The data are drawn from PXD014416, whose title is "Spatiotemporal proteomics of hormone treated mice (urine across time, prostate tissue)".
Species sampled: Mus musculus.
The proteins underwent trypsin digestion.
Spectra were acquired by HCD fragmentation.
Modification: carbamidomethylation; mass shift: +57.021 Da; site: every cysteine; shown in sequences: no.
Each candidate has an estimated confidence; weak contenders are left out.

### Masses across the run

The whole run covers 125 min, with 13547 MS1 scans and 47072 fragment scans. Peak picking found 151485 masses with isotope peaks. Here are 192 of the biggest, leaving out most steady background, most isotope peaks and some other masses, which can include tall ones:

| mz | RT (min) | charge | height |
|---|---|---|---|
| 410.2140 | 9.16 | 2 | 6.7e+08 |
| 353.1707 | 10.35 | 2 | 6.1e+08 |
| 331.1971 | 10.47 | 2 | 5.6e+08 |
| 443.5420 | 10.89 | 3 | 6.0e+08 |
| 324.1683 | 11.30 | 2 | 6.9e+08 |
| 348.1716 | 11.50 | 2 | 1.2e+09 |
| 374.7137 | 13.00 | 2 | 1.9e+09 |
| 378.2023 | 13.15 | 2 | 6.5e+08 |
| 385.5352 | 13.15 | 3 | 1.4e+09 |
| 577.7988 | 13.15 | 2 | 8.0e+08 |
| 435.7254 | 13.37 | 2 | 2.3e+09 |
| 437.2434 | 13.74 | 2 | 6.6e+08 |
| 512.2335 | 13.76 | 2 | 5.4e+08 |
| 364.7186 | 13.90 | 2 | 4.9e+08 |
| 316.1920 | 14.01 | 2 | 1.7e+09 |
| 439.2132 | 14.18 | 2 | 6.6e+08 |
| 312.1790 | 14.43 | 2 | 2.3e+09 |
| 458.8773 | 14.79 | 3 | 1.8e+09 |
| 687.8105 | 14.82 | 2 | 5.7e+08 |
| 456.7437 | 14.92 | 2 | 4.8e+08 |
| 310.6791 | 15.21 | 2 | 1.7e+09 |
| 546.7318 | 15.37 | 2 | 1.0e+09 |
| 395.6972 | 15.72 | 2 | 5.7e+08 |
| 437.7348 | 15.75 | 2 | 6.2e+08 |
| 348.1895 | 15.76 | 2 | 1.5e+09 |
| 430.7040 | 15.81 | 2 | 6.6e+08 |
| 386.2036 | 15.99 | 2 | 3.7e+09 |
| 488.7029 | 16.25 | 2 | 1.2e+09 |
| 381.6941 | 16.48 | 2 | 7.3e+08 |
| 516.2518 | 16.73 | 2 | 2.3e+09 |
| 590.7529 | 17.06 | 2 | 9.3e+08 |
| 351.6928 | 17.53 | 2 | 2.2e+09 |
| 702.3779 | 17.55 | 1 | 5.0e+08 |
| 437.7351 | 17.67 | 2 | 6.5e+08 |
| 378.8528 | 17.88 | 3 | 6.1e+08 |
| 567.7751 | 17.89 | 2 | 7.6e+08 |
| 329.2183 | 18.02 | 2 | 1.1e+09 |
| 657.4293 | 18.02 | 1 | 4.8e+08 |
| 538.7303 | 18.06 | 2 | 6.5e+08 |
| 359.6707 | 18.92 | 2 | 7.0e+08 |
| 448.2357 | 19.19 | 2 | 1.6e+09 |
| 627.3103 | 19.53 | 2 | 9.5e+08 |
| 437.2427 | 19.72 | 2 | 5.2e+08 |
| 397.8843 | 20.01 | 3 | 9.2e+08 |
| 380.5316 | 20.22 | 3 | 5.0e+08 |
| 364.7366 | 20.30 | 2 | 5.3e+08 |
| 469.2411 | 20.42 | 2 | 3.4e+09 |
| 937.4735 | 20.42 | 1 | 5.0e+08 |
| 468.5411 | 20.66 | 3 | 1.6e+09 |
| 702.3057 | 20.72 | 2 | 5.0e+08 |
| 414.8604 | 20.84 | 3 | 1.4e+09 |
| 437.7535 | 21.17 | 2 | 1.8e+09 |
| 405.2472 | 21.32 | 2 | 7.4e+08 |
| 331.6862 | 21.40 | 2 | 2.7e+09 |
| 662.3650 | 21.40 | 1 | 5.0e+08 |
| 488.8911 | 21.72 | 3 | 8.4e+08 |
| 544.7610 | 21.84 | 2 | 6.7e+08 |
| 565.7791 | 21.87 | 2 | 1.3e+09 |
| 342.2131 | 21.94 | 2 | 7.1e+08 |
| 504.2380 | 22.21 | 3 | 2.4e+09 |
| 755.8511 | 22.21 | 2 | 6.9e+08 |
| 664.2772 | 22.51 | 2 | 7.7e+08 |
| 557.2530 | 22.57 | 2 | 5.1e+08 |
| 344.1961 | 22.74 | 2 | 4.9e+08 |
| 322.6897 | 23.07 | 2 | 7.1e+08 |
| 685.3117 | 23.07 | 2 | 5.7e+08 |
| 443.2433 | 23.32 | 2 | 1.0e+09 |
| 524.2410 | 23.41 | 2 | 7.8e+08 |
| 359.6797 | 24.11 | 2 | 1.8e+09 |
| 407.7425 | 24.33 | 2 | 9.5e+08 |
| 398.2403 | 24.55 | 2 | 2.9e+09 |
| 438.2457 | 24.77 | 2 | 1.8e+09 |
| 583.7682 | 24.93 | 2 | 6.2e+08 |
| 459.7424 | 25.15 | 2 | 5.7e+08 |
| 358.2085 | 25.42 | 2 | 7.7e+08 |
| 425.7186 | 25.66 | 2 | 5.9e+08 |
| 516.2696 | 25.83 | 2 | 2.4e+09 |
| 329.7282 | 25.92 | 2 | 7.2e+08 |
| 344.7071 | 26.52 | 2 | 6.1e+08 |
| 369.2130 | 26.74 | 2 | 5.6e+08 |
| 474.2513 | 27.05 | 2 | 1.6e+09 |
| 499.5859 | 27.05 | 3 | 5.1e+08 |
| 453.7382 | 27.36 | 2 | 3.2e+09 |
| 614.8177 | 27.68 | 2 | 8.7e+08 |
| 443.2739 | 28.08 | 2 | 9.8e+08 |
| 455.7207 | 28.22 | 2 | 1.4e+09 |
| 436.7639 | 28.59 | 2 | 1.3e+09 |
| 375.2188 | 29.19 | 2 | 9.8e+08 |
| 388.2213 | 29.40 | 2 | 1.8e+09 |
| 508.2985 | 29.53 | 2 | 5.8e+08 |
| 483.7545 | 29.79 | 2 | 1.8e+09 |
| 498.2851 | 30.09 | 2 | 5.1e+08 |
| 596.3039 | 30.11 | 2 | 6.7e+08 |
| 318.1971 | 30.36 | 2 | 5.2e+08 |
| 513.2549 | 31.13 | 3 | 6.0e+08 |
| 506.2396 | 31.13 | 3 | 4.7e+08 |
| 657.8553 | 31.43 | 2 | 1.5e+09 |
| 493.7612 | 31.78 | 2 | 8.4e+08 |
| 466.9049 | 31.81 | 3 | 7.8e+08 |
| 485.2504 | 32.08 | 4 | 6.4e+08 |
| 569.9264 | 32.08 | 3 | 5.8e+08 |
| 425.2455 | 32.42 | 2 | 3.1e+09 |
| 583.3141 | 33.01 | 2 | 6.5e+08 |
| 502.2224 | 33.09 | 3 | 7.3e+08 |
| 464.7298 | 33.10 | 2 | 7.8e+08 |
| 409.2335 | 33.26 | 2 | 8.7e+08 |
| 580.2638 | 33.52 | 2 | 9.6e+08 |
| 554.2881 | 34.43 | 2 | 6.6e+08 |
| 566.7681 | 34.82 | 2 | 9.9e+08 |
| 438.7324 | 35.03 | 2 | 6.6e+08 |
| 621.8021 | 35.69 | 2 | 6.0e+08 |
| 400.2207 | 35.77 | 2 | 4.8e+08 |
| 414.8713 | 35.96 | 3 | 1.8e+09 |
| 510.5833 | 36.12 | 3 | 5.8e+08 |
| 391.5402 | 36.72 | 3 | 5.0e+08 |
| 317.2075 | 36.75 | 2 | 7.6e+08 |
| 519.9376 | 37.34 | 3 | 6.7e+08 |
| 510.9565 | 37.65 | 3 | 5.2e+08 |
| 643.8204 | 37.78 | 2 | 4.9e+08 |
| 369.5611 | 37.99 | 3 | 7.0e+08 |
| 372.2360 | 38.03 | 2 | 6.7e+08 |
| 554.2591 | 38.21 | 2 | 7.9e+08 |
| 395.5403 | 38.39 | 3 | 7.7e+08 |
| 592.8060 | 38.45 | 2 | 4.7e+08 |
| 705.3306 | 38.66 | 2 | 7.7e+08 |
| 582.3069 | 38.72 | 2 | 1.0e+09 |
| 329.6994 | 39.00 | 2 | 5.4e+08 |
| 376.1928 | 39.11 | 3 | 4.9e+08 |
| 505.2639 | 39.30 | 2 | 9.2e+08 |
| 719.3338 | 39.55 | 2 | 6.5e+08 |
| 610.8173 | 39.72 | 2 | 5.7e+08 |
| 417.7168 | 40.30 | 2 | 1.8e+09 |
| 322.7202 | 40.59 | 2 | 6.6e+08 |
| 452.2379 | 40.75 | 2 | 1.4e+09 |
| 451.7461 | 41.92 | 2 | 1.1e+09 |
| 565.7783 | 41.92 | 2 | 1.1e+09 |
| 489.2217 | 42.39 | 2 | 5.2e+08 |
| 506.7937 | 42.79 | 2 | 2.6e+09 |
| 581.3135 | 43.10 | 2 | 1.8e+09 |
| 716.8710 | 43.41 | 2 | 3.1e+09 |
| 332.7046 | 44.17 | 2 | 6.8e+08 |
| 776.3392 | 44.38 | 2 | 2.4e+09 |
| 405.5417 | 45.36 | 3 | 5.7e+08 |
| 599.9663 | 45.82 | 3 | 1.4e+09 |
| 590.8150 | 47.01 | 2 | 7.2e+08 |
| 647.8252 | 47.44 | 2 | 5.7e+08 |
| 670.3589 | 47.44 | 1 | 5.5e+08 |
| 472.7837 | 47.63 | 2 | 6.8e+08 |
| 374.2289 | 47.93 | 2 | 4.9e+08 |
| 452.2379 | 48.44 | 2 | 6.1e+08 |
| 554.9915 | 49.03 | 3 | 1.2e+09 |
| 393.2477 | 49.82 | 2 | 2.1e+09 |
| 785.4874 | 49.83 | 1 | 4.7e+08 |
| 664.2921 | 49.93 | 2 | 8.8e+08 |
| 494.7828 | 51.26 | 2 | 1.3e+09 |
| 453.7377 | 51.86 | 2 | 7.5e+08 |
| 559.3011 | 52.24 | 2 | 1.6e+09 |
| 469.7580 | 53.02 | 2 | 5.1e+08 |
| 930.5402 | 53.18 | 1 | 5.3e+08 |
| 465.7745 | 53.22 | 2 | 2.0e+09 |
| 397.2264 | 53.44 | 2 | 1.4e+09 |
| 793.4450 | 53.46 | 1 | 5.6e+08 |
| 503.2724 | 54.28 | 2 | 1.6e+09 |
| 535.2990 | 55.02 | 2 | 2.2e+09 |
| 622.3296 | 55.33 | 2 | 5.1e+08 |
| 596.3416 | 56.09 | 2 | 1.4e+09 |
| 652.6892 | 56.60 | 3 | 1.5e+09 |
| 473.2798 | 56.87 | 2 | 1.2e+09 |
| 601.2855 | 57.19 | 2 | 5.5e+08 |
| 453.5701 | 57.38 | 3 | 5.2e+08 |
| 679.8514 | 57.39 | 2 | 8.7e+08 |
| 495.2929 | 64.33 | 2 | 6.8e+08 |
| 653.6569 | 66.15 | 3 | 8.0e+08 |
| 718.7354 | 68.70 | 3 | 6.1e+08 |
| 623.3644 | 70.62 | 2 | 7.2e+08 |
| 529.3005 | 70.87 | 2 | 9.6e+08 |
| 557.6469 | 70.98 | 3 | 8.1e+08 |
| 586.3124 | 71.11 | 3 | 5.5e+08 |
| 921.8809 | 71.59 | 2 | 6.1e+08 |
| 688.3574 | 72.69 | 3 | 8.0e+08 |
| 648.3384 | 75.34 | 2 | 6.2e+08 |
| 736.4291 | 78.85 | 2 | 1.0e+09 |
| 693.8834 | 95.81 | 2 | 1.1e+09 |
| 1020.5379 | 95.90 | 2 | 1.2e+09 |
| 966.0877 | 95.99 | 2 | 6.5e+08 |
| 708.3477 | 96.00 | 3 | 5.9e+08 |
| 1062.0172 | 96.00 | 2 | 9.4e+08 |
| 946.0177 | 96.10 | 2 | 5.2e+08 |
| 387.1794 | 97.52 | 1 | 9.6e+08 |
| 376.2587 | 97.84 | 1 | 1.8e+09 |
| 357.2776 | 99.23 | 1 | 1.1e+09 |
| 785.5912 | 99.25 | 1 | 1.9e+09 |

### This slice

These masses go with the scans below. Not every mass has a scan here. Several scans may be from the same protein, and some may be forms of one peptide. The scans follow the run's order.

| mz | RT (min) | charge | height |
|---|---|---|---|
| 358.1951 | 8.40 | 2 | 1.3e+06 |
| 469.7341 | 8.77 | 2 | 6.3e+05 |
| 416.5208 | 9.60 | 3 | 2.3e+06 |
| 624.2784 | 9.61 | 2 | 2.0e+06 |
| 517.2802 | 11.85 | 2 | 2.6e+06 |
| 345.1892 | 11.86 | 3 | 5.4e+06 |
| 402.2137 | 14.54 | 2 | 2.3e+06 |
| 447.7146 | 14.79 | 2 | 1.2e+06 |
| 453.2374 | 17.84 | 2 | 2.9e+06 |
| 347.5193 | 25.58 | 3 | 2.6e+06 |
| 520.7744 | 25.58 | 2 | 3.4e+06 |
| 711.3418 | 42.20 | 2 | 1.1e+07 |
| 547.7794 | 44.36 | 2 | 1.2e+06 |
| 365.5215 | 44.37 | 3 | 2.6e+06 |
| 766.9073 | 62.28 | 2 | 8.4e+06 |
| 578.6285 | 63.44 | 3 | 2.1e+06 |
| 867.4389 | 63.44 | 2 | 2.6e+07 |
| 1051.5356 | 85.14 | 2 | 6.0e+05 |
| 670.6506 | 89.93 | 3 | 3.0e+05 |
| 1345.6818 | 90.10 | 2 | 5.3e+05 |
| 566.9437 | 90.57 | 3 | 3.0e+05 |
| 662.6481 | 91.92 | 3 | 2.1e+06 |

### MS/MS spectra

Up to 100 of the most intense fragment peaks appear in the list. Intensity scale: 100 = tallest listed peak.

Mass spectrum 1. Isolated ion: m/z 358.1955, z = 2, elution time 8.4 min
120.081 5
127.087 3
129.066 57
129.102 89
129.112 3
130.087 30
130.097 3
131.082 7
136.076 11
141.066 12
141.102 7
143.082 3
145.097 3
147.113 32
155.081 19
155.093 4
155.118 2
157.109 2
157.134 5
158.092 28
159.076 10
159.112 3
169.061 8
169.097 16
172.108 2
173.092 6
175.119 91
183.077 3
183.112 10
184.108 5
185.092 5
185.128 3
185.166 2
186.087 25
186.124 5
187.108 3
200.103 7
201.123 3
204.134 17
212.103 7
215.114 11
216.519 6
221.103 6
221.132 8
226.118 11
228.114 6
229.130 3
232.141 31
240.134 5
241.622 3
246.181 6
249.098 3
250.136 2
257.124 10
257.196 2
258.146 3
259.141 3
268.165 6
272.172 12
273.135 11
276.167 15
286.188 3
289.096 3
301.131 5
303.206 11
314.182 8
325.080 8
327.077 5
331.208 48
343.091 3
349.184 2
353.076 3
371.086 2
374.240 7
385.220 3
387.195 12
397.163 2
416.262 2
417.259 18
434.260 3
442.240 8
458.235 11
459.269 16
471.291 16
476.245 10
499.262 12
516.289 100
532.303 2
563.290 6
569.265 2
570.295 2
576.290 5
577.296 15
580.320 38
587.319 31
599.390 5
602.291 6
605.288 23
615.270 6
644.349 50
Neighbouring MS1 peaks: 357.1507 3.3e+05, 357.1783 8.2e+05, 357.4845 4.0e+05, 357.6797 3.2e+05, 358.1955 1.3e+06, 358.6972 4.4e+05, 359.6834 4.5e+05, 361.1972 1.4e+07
Leading candidate: AGAGQVGR
Confidence in the match: 99%
From: DDRGK domain-containing protein 1 (Ddrgk1, Q80WW9)
Identified fragments:
516.289	y5
175.119	y1
129.066	b2
644.349	y7
331.208	y3
232.141	y2
158.092	y1-NH3
186.087	int(GQ)
459.269	y4
499.262	y5-NH3
215.114	y2-NH3
257.124	b4
314.182	y3-NH3
442.240	y4-NH3
200.103	b3
229.130	a4
172.108	a3
157.109	y1-H2O
250.136	y5-NH3^2
570.295	y6-NH3

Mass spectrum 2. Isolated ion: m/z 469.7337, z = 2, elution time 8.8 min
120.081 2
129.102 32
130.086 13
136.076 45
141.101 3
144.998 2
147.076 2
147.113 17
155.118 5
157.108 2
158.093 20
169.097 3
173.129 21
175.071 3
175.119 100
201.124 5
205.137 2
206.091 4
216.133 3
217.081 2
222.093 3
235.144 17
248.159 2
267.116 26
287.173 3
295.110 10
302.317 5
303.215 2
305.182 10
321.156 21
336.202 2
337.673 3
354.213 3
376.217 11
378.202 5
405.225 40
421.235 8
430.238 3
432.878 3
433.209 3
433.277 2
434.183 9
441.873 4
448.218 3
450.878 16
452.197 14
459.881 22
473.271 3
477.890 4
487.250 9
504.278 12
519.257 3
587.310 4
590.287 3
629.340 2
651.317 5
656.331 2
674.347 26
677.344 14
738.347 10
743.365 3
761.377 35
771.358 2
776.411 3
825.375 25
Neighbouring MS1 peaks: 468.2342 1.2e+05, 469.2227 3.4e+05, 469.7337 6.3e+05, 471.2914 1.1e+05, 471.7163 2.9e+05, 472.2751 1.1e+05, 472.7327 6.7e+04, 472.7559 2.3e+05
Leading candidate: LSSM[Oxidation]QAGTK
Confidence in the match: 99%
From: Transcobalamin-2 (Tcn2, O88968)
Identified fragments:
761.377	y8-CH4SO
129.102	y1-H2O
674.347	y7-CH4SO
825.375	y8
173.129	a2
147.113	y1
130.086	y1-NH3
504.278	y5
376.217	y4
305.182	y3
738.347	y7
487.250	y5-NH3
201.124	b2
651.317	y6
287.173	y3-H2O
248.159	y2

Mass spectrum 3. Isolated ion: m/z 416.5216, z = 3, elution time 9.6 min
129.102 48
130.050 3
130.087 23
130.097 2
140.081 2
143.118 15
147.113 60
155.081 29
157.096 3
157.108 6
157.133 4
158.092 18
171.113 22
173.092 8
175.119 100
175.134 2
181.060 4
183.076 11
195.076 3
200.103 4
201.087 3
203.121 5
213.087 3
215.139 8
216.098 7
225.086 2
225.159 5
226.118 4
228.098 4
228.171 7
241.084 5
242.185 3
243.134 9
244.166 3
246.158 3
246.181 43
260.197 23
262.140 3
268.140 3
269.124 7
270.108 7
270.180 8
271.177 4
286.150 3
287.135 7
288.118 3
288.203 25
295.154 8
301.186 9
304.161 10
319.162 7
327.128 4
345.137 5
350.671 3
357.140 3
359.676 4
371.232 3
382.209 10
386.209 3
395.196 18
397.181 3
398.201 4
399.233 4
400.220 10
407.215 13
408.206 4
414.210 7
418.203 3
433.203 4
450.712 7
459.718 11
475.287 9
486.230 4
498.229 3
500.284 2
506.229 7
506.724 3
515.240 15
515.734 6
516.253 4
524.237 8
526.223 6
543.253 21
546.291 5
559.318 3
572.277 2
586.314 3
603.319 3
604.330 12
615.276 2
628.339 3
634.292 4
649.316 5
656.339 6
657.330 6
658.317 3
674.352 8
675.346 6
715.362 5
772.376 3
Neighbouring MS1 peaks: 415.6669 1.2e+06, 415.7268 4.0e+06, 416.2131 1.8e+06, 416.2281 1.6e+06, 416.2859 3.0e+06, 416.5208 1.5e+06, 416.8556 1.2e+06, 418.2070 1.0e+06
Leading candidate: EAEEAEREER
Confidence in the match: 99%
From: DDRGK domain-containing protein 1 (Ddrgk1, Q80WW9)
Identified fragments:
175.119	y1
158.092	y1-NH3
395.196	y6^2
459.718	y7^2
183.076	b2-H2O
304.161	y2
524.237	y8^2
173.092	a2
295.154	y4^2
450.712	y7-H2O^2
287.135	y2-NH3
157.108	y1-H2O
433.203	y3
486.230	int(EAER)
359.676	y5^2
286.150	y2-H2O
201.087	b2
350.671	y5-H2O^2
572.277	y4-NH3

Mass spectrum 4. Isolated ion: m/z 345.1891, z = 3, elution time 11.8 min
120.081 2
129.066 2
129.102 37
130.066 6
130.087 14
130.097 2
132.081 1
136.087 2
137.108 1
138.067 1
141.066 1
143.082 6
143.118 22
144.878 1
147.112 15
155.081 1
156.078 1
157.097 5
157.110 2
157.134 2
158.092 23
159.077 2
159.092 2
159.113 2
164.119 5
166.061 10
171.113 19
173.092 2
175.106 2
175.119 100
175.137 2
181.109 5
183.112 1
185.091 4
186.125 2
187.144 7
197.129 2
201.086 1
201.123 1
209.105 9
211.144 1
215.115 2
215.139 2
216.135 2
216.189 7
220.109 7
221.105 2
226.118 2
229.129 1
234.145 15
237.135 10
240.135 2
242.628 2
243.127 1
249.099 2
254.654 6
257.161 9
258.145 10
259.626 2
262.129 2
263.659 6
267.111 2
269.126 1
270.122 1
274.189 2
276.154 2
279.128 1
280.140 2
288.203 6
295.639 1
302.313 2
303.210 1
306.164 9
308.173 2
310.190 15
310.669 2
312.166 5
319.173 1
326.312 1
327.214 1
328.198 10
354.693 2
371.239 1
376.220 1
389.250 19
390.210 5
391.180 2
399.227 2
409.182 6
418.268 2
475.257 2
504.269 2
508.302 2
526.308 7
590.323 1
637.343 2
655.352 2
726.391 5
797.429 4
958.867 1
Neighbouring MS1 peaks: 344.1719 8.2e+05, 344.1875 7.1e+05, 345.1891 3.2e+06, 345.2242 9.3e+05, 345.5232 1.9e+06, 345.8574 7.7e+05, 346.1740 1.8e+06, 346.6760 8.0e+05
Leading candidate: VHAAEHTLR
Confidence in the match: 99%
From: Ubiquitin-like modifier-activating enzyme 5 (Uba5, Q8VE47)
Identified fragments:
175.119	y1
158.092	y1-NH3
389.250	y3
237.135	b2
526.308	y4
254.654	y4-H2O^2
409.182	int(HAAE)
263.659	y4^2
288.203	y2
726.391	y6
312.166	y8^3
390.210	y7-H2O^2
797.429	y7
655.352	y5
280.140	int(HAA)
637.343	y5-H2O
308.173	b3
354.693	y6-H2O^2
186.125	y3-H2O^2
508.302	y4-H2O
157.110	y1-H2O
319.173	y5-H2O^2
371.239	y3-H2O

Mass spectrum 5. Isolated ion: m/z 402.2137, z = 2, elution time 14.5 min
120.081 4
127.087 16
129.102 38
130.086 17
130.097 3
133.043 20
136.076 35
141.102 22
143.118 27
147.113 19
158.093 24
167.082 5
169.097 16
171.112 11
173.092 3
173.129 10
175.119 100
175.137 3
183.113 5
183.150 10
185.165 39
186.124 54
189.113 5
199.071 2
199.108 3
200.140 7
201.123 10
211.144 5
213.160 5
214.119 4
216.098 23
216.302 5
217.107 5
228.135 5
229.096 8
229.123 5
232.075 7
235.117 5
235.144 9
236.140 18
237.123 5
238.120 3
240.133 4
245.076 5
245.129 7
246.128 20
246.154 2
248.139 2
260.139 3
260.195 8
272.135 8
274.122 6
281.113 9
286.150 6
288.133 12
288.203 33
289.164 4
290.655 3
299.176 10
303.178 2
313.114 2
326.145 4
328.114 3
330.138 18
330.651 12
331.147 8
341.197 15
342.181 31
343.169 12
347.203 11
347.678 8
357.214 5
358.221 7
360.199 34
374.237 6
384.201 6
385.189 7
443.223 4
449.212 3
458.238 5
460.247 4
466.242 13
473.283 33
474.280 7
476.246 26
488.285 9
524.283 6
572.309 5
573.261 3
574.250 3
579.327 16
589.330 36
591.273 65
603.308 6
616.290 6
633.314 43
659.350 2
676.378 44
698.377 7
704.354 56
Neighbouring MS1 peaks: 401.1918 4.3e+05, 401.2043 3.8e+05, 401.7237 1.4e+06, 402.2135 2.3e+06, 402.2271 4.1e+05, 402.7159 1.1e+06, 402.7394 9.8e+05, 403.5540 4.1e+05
Leading candidate: VACIANR
Confidence in the match: 99%
From: Apoptosis facilitator Bcl-2-like protein 14 (Bcl2l14, Q9CPT0)
Identified fragments:
175.119	y1
704.354	y6
633.314	y5
360.199	y3
473.283	y4
143.118	a2
158.093	y1-NH3
133.043	imm. C(cam)
343.169	y3-NH3
171.112	b2
331.147	b3
272.135	y2-NH3
616.290	y5-NH3
289.164	y2

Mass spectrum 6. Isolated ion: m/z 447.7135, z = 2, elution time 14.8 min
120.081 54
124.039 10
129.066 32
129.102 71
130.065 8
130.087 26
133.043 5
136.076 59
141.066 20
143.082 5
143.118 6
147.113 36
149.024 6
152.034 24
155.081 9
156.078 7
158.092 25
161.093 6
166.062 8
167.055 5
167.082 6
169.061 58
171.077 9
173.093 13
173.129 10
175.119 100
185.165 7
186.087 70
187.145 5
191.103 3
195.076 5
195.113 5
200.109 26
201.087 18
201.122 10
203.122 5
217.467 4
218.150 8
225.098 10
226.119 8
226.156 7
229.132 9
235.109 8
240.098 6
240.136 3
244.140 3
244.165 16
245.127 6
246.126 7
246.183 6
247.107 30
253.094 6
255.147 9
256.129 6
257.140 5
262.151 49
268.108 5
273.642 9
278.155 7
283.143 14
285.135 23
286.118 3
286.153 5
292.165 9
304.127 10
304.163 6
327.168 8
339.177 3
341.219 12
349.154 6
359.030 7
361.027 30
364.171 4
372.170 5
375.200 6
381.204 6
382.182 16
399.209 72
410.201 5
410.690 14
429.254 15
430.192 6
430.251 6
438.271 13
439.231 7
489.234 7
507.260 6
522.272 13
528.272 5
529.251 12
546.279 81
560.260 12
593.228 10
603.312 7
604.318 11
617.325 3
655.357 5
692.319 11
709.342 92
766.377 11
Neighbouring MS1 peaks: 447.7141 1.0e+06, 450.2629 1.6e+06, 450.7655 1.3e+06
Leading candidate: GQYFHSR
Confidence in the match: 99%
From: Dimethylaniline monooxygenase [N-oxide-forming] 2 (Fmo2, Q8K2I3)
Identified fragments:
175.119	y1
709.342	y5
546.279	y4
399.209	y3
186.087	b2
136.076	imm. Y
169.061	b2-NH3
120.081	imm. F
262.151	y2
158.092	a2
285.135	int(FH)
382.182	y3-NH3
410.690	y6-NH3^2
529.251	y4-NH3
692.319	y5-NH3
225.098	int(HS)
273.642	y4^2
245.127	y2-NH3
349.154	b3
410.201	y6-H2O^2
528.272	y4-H2O
257.140	int(FH-CO)
244.140	y2-H2O

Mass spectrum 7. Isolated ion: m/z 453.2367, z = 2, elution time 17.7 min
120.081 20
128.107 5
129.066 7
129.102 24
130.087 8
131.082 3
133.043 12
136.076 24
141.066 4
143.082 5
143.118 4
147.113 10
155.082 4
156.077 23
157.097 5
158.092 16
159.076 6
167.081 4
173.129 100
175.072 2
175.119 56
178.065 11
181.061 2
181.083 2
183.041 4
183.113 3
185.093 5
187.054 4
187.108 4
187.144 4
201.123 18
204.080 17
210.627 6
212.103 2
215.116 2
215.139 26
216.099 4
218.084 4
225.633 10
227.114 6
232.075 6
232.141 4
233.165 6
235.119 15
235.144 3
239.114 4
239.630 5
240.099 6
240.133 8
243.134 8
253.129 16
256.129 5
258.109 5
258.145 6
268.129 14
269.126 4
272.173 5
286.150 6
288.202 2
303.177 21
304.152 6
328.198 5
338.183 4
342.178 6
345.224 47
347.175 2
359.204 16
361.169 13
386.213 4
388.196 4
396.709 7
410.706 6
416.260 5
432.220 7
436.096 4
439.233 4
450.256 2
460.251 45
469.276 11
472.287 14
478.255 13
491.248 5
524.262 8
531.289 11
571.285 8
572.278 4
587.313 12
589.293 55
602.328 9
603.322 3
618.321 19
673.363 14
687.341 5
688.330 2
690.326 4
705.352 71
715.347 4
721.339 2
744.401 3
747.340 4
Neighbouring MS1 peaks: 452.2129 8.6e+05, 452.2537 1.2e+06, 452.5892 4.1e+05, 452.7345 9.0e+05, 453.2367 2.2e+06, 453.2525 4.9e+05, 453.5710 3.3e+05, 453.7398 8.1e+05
Leading candidate: SLSSVEQR
Confidence in the match: 99%
From: Apoptosis facilitator Bcl-2-like protein 14 (Bcl2l14, Q9CPT0)
Identified fragments:
173.129	a2
705.352	y6
175.119	y1
303.177	y2
618.321	y5
201.123	b2
158.092	y1-NH3
531.289	y4
432.220	y3
286.150	y2-NH3
687.341	y6-H2O
183.113	b2-H2O
688.330	y6-NH3

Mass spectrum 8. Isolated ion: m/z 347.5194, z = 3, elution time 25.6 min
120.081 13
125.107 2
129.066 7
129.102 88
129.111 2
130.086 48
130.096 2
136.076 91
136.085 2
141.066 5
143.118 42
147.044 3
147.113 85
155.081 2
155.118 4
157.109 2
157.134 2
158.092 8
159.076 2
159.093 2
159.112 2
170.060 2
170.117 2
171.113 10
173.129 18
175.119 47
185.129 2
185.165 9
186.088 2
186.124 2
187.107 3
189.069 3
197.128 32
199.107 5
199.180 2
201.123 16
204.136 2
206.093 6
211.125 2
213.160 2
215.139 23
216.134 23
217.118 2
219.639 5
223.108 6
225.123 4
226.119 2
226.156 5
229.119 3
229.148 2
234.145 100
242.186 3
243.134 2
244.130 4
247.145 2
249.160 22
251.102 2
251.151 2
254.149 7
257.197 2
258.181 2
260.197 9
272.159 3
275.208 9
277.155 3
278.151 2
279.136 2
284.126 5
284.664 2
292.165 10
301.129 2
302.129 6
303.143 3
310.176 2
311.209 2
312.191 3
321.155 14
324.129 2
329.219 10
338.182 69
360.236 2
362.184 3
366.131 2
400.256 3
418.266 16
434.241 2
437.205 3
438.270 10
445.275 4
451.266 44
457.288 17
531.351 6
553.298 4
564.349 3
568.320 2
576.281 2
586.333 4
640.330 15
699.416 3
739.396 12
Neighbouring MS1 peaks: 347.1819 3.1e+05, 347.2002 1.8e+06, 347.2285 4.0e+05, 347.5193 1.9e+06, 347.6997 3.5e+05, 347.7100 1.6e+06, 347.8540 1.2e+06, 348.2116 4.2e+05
Leading candidate: MGIVSDYKK
Confidence in the match: 99%
From: Ubiquitin-like modifier-activating enzyme 5 (Uba5, Q8VE47)
Identified fragments:
136.076	imm. Y
129.102	y1-H2O
147.113	y1
130.086	y1-NH3
640.330	y5
739.396	y6
438.270	y3
275.208	y2
219.639	y3^2
553.298	y4
277.155	y4^2
189.069	b2
257.197	y2-H2O
258.181	y2-NH3
211.125	y3-NH3^2
366.131	int(SDY)

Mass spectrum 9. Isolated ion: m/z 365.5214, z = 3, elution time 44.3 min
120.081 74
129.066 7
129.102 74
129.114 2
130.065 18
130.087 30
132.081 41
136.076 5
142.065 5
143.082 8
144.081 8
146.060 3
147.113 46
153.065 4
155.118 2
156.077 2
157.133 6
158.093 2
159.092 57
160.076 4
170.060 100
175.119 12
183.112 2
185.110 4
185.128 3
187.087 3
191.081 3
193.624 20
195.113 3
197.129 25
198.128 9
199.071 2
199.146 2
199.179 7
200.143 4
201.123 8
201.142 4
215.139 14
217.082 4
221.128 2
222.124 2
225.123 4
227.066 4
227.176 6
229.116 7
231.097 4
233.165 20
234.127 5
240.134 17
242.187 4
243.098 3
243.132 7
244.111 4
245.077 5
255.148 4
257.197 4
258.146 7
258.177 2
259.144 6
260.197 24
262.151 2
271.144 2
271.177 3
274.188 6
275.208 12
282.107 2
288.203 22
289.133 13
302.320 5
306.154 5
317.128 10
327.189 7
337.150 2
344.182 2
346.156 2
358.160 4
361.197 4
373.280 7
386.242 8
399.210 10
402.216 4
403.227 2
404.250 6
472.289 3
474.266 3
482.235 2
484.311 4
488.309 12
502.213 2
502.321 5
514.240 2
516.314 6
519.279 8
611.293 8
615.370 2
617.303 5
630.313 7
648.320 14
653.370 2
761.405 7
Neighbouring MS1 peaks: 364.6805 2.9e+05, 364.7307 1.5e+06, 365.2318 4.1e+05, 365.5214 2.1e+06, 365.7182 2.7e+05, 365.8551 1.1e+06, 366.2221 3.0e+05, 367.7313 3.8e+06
Leading candidate: WFLEDEKK
Confidence in the match: 99%
From: Transcobalamin-2 (Tcn2, O88968)
Identified fragments:
120.081	imm. F
129.102	y1-H2O
159.092	imm. W
147.113	y1
130.087	y1-NH3
193.624	y3-H2O^2
648.320	y5
275.208	y2
386.242	y3-H2O
519.279	y4
761.405	y6
630.313	y5-H2O
404.250	y3
358.160	int(LED)
257.197	y2-H2O
502.213	int(EDEK)

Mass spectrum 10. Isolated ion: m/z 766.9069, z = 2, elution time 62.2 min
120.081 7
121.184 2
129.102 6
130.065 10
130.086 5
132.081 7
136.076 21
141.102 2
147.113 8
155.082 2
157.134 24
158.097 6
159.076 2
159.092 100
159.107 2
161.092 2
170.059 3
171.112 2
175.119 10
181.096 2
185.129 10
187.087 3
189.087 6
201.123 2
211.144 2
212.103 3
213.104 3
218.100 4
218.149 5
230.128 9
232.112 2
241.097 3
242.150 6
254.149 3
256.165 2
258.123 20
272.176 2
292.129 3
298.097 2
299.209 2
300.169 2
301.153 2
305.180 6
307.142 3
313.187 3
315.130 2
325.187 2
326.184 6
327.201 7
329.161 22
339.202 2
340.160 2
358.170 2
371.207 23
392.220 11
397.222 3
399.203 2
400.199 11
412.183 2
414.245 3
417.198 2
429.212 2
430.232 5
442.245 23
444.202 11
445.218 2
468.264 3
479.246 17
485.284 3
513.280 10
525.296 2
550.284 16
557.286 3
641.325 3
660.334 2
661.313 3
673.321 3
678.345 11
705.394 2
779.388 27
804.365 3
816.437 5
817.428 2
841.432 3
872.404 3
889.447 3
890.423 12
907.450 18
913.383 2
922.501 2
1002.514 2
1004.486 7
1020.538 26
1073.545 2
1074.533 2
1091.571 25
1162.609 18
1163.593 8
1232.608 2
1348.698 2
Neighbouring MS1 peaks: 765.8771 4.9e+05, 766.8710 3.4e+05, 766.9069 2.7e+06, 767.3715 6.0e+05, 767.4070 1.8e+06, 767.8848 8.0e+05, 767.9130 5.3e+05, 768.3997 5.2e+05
Leading candidate: AIWAALQTQASSSAK
Confidence in the match: 99%
From: UDP-glucose:glycoprotein glucosyltransferase 1 (Uggt1, Q6P5E4)
Identified fragments:
159.092	imm. W
779.388	y8
1020.538	y10
1091.571	y11
157.134	a2
442.245	b4
371.207	b3
329.161	int(WAA)
258.123	int(WA)
907.450	y9
1162.609	y12
479.246	y5
550.284	y6
890.423	y9-NH3
678.345	y7
392.220	y4
513.280	b5
185.129	b2
230.128	int(WA-CO)
147.113	y1
129.102	y1-H2O
305.180	y3
242.150	int(LQ)
130.086	y1-NH3
218.149	y2
889.447	y9-H2O
661.313	y7-NH3
313.187	int(ALQ)
1073.545	y11-H2O
340.160	int(QTQ-H2O)
1348.698	y13
159.076	int(AS)
429.212	int(QTQA)
272.176	int(IW-CO)
201.123	y2-NH3
300.169	int(IW)
660.334	y7-H2O
256.165	int(AAL)
358.170	int(QTQ)
1074.533	y11-NH3
445.218	y9-H2O^2
301.153	int(TQA)
1002.514	y10-H2O

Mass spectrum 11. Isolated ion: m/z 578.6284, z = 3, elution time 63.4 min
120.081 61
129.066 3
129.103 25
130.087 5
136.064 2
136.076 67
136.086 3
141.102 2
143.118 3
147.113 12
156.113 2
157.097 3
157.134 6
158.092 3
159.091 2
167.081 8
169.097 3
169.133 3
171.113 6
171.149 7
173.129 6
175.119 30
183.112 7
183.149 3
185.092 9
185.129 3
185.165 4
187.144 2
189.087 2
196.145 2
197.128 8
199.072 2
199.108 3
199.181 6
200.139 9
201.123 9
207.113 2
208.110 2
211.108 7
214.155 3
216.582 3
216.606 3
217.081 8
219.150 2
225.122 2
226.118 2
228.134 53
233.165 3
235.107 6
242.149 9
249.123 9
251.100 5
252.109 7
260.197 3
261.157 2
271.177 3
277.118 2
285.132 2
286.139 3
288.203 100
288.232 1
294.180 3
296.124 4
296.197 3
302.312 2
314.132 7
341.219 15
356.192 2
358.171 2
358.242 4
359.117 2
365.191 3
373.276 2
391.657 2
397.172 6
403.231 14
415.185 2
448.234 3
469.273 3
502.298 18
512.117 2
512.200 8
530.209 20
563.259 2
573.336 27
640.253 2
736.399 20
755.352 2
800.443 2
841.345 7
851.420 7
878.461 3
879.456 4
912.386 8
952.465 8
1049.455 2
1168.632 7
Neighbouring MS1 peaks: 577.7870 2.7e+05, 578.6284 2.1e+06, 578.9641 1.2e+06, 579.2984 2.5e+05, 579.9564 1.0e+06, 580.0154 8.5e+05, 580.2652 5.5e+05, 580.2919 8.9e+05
Leading candidate: LNIQPSETDYAVDIR
Confidence in the match: 99%
From: UDP-glucose:glycoprotein glucosyltransferase 1 (Uggt1, Q6P5E4)
Identified fragments:
288.203	y2
136.076	imm. Y
228.134	b2
175.119	y1
573.336	y5
530.209	int(PSETD)
736.399	y6
502.298	y4
341.219	b3
403.231	y3
242.149	int(IQ)
200.139	a2
185.092	int(PS)
952.465	y8
217.081	int(SE)
167.081	int(PS-H2O)
851.420	y7
314.132	int(PSE)
211.108	b2-NH3
235.107	int(YA)
171.113	int(AV)
296.124	int(PSE-H2O)
143.118	int(AV-CO)
286.139	int(AVD)
469.273	b4
214.155	int(IQ-CO)
157.097	int(PS-CO)
158.092	y1-NH3
271.177	y2-NH3
207.113	int(YA-CO)
189.087	int(SE-CO)
226.118	int(QP)
199.072	int(SE-H2O)
356.192	int(NIQ)
415.185	int(PSET)

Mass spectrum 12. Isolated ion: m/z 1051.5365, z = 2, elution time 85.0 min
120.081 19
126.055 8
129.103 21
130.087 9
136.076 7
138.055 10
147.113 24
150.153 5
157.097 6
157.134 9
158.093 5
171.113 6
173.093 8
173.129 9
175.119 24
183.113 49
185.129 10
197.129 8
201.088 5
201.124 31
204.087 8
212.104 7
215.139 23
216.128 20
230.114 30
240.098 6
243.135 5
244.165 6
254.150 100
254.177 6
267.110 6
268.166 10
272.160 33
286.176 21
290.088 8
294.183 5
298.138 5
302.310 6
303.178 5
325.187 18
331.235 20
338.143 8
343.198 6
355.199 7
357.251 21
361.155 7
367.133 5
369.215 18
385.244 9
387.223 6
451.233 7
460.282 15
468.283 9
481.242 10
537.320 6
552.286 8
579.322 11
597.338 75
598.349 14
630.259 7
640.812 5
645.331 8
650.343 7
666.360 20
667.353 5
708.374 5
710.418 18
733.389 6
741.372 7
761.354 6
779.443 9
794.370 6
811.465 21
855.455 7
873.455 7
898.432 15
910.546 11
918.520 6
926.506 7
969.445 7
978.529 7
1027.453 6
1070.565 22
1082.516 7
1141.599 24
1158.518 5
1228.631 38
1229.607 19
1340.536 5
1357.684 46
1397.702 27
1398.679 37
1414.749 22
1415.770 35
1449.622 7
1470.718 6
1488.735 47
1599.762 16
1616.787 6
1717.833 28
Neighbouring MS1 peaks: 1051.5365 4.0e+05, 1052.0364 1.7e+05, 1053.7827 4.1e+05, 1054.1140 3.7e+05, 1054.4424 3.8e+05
Leading candidate: VTALTQMESACVTIHEALK
Confidence in the match: 99%
From: Transmembrane emp24 domain-containing protein 3 (Tmed3, Q78IS1)
Identified fragments:
254.150	b3-H2O
597.338	y5
183.113	b2-H2O
1488.735	y13
1357.684	y12
1228.631	y11
272.160	b3
201.124	b2
230.114	int(TQ)
1717.833	y15
147.113	y1
1141.599	y10
215.139	int(LT)
1070.565	y9
286.176	int(TAL)
811.465	y7
357.251	a4
129.103	y1-H2O
331.235	y3
710.418	y6
325.187	int(LTQ-H2O)
1599.762	y14-NH3
460.282	y4
579.322	y5-H2O
910.546	y8
481.242	int(TIHE)
185.129	int(AL)
268.166	int(TAL-H2O)
173.129	a2
468.283	b5-H2O
385.244	b4
130.087	y1-NH3
157.134	int(AL-CO)
197.129	int(LT-H2O)
173.093	int(TA)
451.233	int(IHEA)
361.155	int(TQM)
212.104	int(TQ-H2O)
267.110	int(HE)
387.223	int(TALT)
244.165	a3
1616.787	y14
1470.718	y13-H2O
343.198	int(LTQ)
201.088	int(EA)

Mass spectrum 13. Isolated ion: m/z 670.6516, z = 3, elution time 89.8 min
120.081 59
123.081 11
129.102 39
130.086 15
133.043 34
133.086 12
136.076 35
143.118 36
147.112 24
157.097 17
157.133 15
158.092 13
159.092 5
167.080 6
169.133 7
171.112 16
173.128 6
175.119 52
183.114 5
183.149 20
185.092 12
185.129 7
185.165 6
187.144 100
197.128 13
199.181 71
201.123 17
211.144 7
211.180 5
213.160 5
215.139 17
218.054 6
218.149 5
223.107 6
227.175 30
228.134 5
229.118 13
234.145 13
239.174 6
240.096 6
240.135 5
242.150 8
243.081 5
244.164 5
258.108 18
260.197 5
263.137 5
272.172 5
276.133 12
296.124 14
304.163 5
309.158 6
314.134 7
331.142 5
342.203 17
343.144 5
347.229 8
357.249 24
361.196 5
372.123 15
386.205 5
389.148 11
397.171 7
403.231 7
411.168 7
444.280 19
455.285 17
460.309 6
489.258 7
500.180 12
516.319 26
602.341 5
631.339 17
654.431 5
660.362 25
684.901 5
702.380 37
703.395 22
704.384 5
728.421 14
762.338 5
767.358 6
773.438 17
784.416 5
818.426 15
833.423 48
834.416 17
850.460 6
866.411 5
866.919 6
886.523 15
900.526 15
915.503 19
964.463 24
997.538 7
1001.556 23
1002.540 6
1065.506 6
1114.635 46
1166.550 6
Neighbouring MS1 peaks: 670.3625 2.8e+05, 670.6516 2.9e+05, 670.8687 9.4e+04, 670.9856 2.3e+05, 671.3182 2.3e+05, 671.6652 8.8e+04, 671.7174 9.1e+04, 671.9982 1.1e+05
Leading candidate: GLCSLPSETTMMADIVER
Confidence in the match: 99%
From: Dimethylaniline monooxygenase [N-oxide-forming] 2 (Fmo2, Q8K2I3)
Identified fragments:
175.119	y1
833.423	y7
702.380	y6
143.118	a2
133.043	imm. C(cam)
516.319	y4
964.463	y8
342.203	int(IVE)
631.339	y5
171.112	b2
296.124	int(PSE-H2O)
158.092	y1-NH3
314.134	int(PSE)
403.231	y3
1166.550	y10
1065.506	y9
386.205	y3-NH3
304.163	y2
331.142	b3
Likely co-fragmented peptide: IILDLISESPIK [z=2] - y1 147.112, b2 227.175, y2 260.197, y3 357.249, y4 444.280, b4 455.285, y6 660.362, y7 773.438, y8 886.523, y9 1001.556, y10 1114.635

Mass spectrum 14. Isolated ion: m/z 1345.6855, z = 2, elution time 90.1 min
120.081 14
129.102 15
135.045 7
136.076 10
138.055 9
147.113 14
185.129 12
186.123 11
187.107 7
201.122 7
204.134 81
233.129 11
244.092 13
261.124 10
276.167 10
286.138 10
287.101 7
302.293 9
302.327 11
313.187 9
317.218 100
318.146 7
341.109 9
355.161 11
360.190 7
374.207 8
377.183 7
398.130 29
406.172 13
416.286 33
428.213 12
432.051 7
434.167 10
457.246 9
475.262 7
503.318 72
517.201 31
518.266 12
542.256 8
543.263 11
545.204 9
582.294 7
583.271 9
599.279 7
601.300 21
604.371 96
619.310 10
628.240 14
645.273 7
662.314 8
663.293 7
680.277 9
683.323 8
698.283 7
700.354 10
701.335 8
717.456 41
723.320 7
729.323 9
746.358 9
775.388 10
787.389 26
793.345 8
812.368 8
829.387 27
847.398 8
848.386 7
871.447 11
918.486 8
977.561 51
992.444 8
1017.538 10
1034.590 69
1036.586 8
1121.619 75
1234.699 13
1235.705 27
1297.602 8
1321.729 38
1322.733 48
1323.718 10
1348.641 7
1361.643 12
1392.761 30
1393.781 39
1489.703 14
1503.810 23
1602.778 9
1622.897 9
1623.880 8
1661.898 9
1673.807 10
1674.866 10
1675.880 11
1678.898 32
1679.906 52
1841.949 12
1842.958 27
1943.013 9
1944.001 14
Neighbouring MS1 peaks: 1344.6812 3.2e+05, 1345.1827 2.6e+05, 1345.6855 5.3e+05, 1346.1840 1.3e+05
Leading candidate: LAQDGGGFTYGTQASLSGPYLTSVLGK with an M+2 precursor
Confidence in the match: 98%
From: Transcobalamin-2 (Tcn2, O88968)
Identified fragments:
317.218	y3
604.371	y6
204.134	y2
1121.619	y11
503.318	y5
1034.590	y10
1679.906	y17 M+1
977.561	y9
1322.733	y13 M+1
717.456	y7
1321.729	y13
416.286	y4
1678.898	y17
1392.761	y14
1235.705	y12 M+1
1842.958	y18 M+1
829.387	b9-H2O
1503.810	y15-NH3
129.102	y1-H2O
1944.001	y19 M+1
120.081	imm. F
147.113	y1
244.092	int(QD)
1234.699	y12
1841.949	y18
185.129	b2
428.213	b4
186.123	y2-H2O
543.263	b6 M+1
233.129	int(PY-CO)
136.076	imm. Y
261.124	int(PY)
729.323	b8-NH3
313.187	b3
1943.013	y19
992.444	b10-H2O
374.207	int(PYL)
542.256	b6
847.398	b9
187.107	y2-NH3
287.101	int(DGGG)
318.146	int(GPY)
201.122	int(SL)
599.279	b7

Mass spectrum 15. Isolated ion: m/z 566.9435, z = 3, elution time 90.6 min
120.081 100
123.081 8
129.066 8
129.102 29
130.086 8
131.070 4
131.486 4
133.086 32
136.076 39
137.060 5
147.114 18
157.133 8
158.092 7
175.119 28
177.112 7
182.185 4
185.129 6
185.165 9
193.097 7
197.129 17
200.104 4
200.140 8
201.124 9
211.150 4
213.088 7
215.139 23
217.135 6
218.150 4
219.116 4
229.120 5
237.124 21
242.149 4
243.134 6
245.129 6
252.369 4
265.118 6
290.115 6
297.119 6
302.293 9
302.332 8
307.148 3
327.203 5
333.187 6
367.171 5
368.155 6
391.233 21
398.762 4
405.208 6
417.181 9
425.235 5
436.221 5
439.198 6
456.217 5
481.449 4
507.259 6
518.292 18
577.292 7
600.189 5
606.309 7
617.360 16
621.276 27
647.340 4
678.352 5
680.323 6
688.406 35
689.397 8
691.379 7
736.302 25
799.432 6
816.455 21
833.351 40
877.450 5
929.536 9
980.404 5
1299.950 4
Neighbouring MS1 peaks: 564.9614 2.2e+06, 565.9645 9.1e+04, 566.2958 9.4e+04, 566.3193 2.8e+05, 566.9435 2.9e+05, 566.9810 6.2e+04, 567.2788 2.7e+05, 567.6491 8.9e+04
Leading candidate: TYLDLIFPDCQASR
Confidence in the match: 99%
From: Transcobalamin-2 (Tcn2, O88968)
Identified fragments:
120.081	imm. F
833.351	y7
136.076	imm. Y
175.119	y1
621.276	y5
736.302	y6
237.124	a2
417.181	y7^2
158.092	y1-NH3
606.309	b5
265.118	b2
333.187	y3

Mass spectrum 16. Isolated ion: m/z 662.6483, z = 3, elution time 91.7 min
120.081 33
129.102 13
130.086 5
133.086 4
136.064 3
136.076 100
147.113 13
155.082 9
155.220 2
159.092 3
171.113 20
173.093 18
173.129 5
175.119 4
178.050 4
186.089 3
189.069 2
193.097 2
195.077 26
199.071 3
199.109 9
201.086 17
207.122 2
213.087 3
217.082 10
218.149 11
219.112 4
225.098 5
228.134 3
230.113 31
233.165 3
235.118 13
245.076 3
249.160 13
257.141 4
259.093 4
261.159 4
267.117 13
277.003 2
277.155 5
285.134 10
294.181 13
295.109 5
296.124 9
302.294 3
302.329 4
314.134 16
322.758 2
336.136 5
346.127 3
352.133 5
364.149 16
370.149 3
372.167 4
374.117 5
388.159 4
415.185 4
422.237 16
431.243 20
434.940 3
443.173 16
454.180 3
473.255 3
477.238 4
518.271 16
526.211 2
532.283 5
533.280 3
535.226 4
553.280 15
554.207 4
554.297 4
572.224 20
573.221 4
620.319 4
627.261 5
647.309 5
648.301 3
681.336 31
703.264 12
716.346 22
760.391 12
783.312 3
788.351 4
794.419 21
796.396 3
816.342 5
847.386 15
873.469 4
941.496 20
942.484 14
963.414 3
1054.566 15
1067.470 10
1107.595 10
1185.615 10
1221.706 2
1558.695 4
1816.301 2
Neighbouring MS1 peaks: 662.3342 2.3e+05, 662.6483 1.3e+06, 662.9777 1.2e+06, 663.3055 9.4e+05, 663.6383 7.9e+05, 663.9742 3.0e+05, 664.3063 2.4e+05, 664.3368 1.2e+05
Leading candidate: TQPTDEEMLFIYSHFK
Confidence in the match: 99%
From: Acyl-CoA-binding protein (Dbi, P31786)
Identified fragments:
136.076	imm. Y
120.081	imm. F
230.113	b2
681.336	y5
794.419	y6
941.496	y7
431.243	y3
314.134	int(PTD)
518.271	y4
1054.566	y8
129.102	y1-H2O
147.113	y1
294.181	y2
703.264	int(PTDEEM)
1185.615	y9
296.124	int(PTD-H2O)
130.086	y1-NH3
374.117	int(DEE)
277.155	y2-NH3
388.159	int(YSH)
535.226	int(YSHF)
372.167	int(SHF)
370.149	int(YSH-H2O)
783.312	b7-H2O
213.087	b2-NH3
526.211	b5-NH3
Likely co-fragmented peptide: TCEEHQLCVVAVLPHILDTGAAGR [z=4] - y1 175.119, y6 532.283, y7 647.309, y8 760.391, y11 1107.595

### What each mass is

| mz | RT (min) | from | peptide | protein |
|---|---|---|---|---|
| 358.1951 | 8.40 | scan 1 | AGAGQVGR | Ddrgk1 |
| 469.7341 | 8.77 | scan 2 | LSSM[Oxidation]QAGTK | Tcn2 |
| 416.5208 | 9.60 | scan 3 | EAEEAEREER | Ddrgk1 |
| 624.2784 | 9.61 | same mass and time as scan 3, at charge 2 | EAEEAEREER | Ddrgk1 |
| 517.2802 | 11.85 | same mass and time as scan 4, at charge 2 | VHAAEHTLR | Uba5 |
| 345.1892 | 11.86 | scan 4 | VHAAEHTLR | Uba5 |
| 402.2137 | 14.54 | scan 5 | VACIANR | Bcl2l14 |
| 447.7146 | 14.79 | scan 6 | GQYFHSR | Fmo2 |
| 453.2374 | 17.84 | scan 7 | SLSSVEQR | Bcl2l14 |
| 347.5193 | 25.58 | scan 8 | MGIVSDYKK | Uba5 |
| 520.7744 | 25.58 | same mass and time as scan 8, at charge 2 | MGIVSDYKK | Uba5 |
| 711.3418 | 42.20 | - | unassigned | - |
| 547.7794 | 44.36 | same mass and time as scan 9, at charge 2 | WFLEDEKK | Tcn2 |
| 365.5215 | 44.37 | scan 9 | WFLEDEKK | Tcn2 |
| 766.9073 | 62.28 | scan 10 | AIWAALQTQASSSAK | Uggt1 |
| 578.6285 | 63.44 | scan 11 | LNIQPSETDYAVDIR | Uggt1 |
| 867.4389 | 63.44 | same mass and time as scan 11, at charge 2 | LNIQPSETDYAVDIR | Uggt1 |
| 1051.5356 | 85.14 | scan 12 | VTALTQMESACVTIHEALK | Tmed3 |
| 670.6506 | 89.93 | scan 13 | GLCSLPSETTMMADIVER | Fmo2 |
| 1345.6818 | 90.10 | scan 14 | LAQDGGGFTYGTQASLSGPYLTSVLGK with an M+2 precursor | Tcn2 |
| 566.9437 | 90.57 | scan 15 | TYLDLIFPDCQASR | Tcn2 |
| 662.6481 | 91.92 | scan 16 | TQPTDEEMLFIYSHFK | Dbi |

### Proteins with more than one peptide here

- Scans 1 and 3: 2 peptides of DDRGK domain-containing protein 1 (Ddrgk1, Q80WW9). These scans cover residues 43-50 and 137-146 of its 315 residues.
- Scans 2, 9, 14 and 15: 4 peptides of Transcobalamin-2 (Tcn2, O88968). These scans cover residues 60-68, 133-140, 303-316 and 364-390 of its 430 residues.
- Scans 4 and 8: 2 peptides of Ubiquitin-like modifier-activating enzyme 5 (Uba5, Q8VE47). These scans cover residues 60-68 and 126-134 of its 403 residues.
- Scans 5 and 7: 2 peptides of Apoptosis facilitator Bcl-2-like protein 14 (Bcl2l14, Q9CPT0). These scans cover residues 137-144 and 154-160 of its 328 residues.
- Scans 6 and 13: 2 peptides of Dimethylaniline monooxygenase [N-oxide-forming] 2 (Fmo2, Q8K2I3). These scans cover residues 168-174 and 395-412 of its 535 residues.
- Scans 10 and 11: 2 peptides of UDP-glucose:glycoprotein glucosyltransferase 1 (Uggt1, Q6P5E4). These scans cover residues 440-454 and 813-827 of its 1551 residues.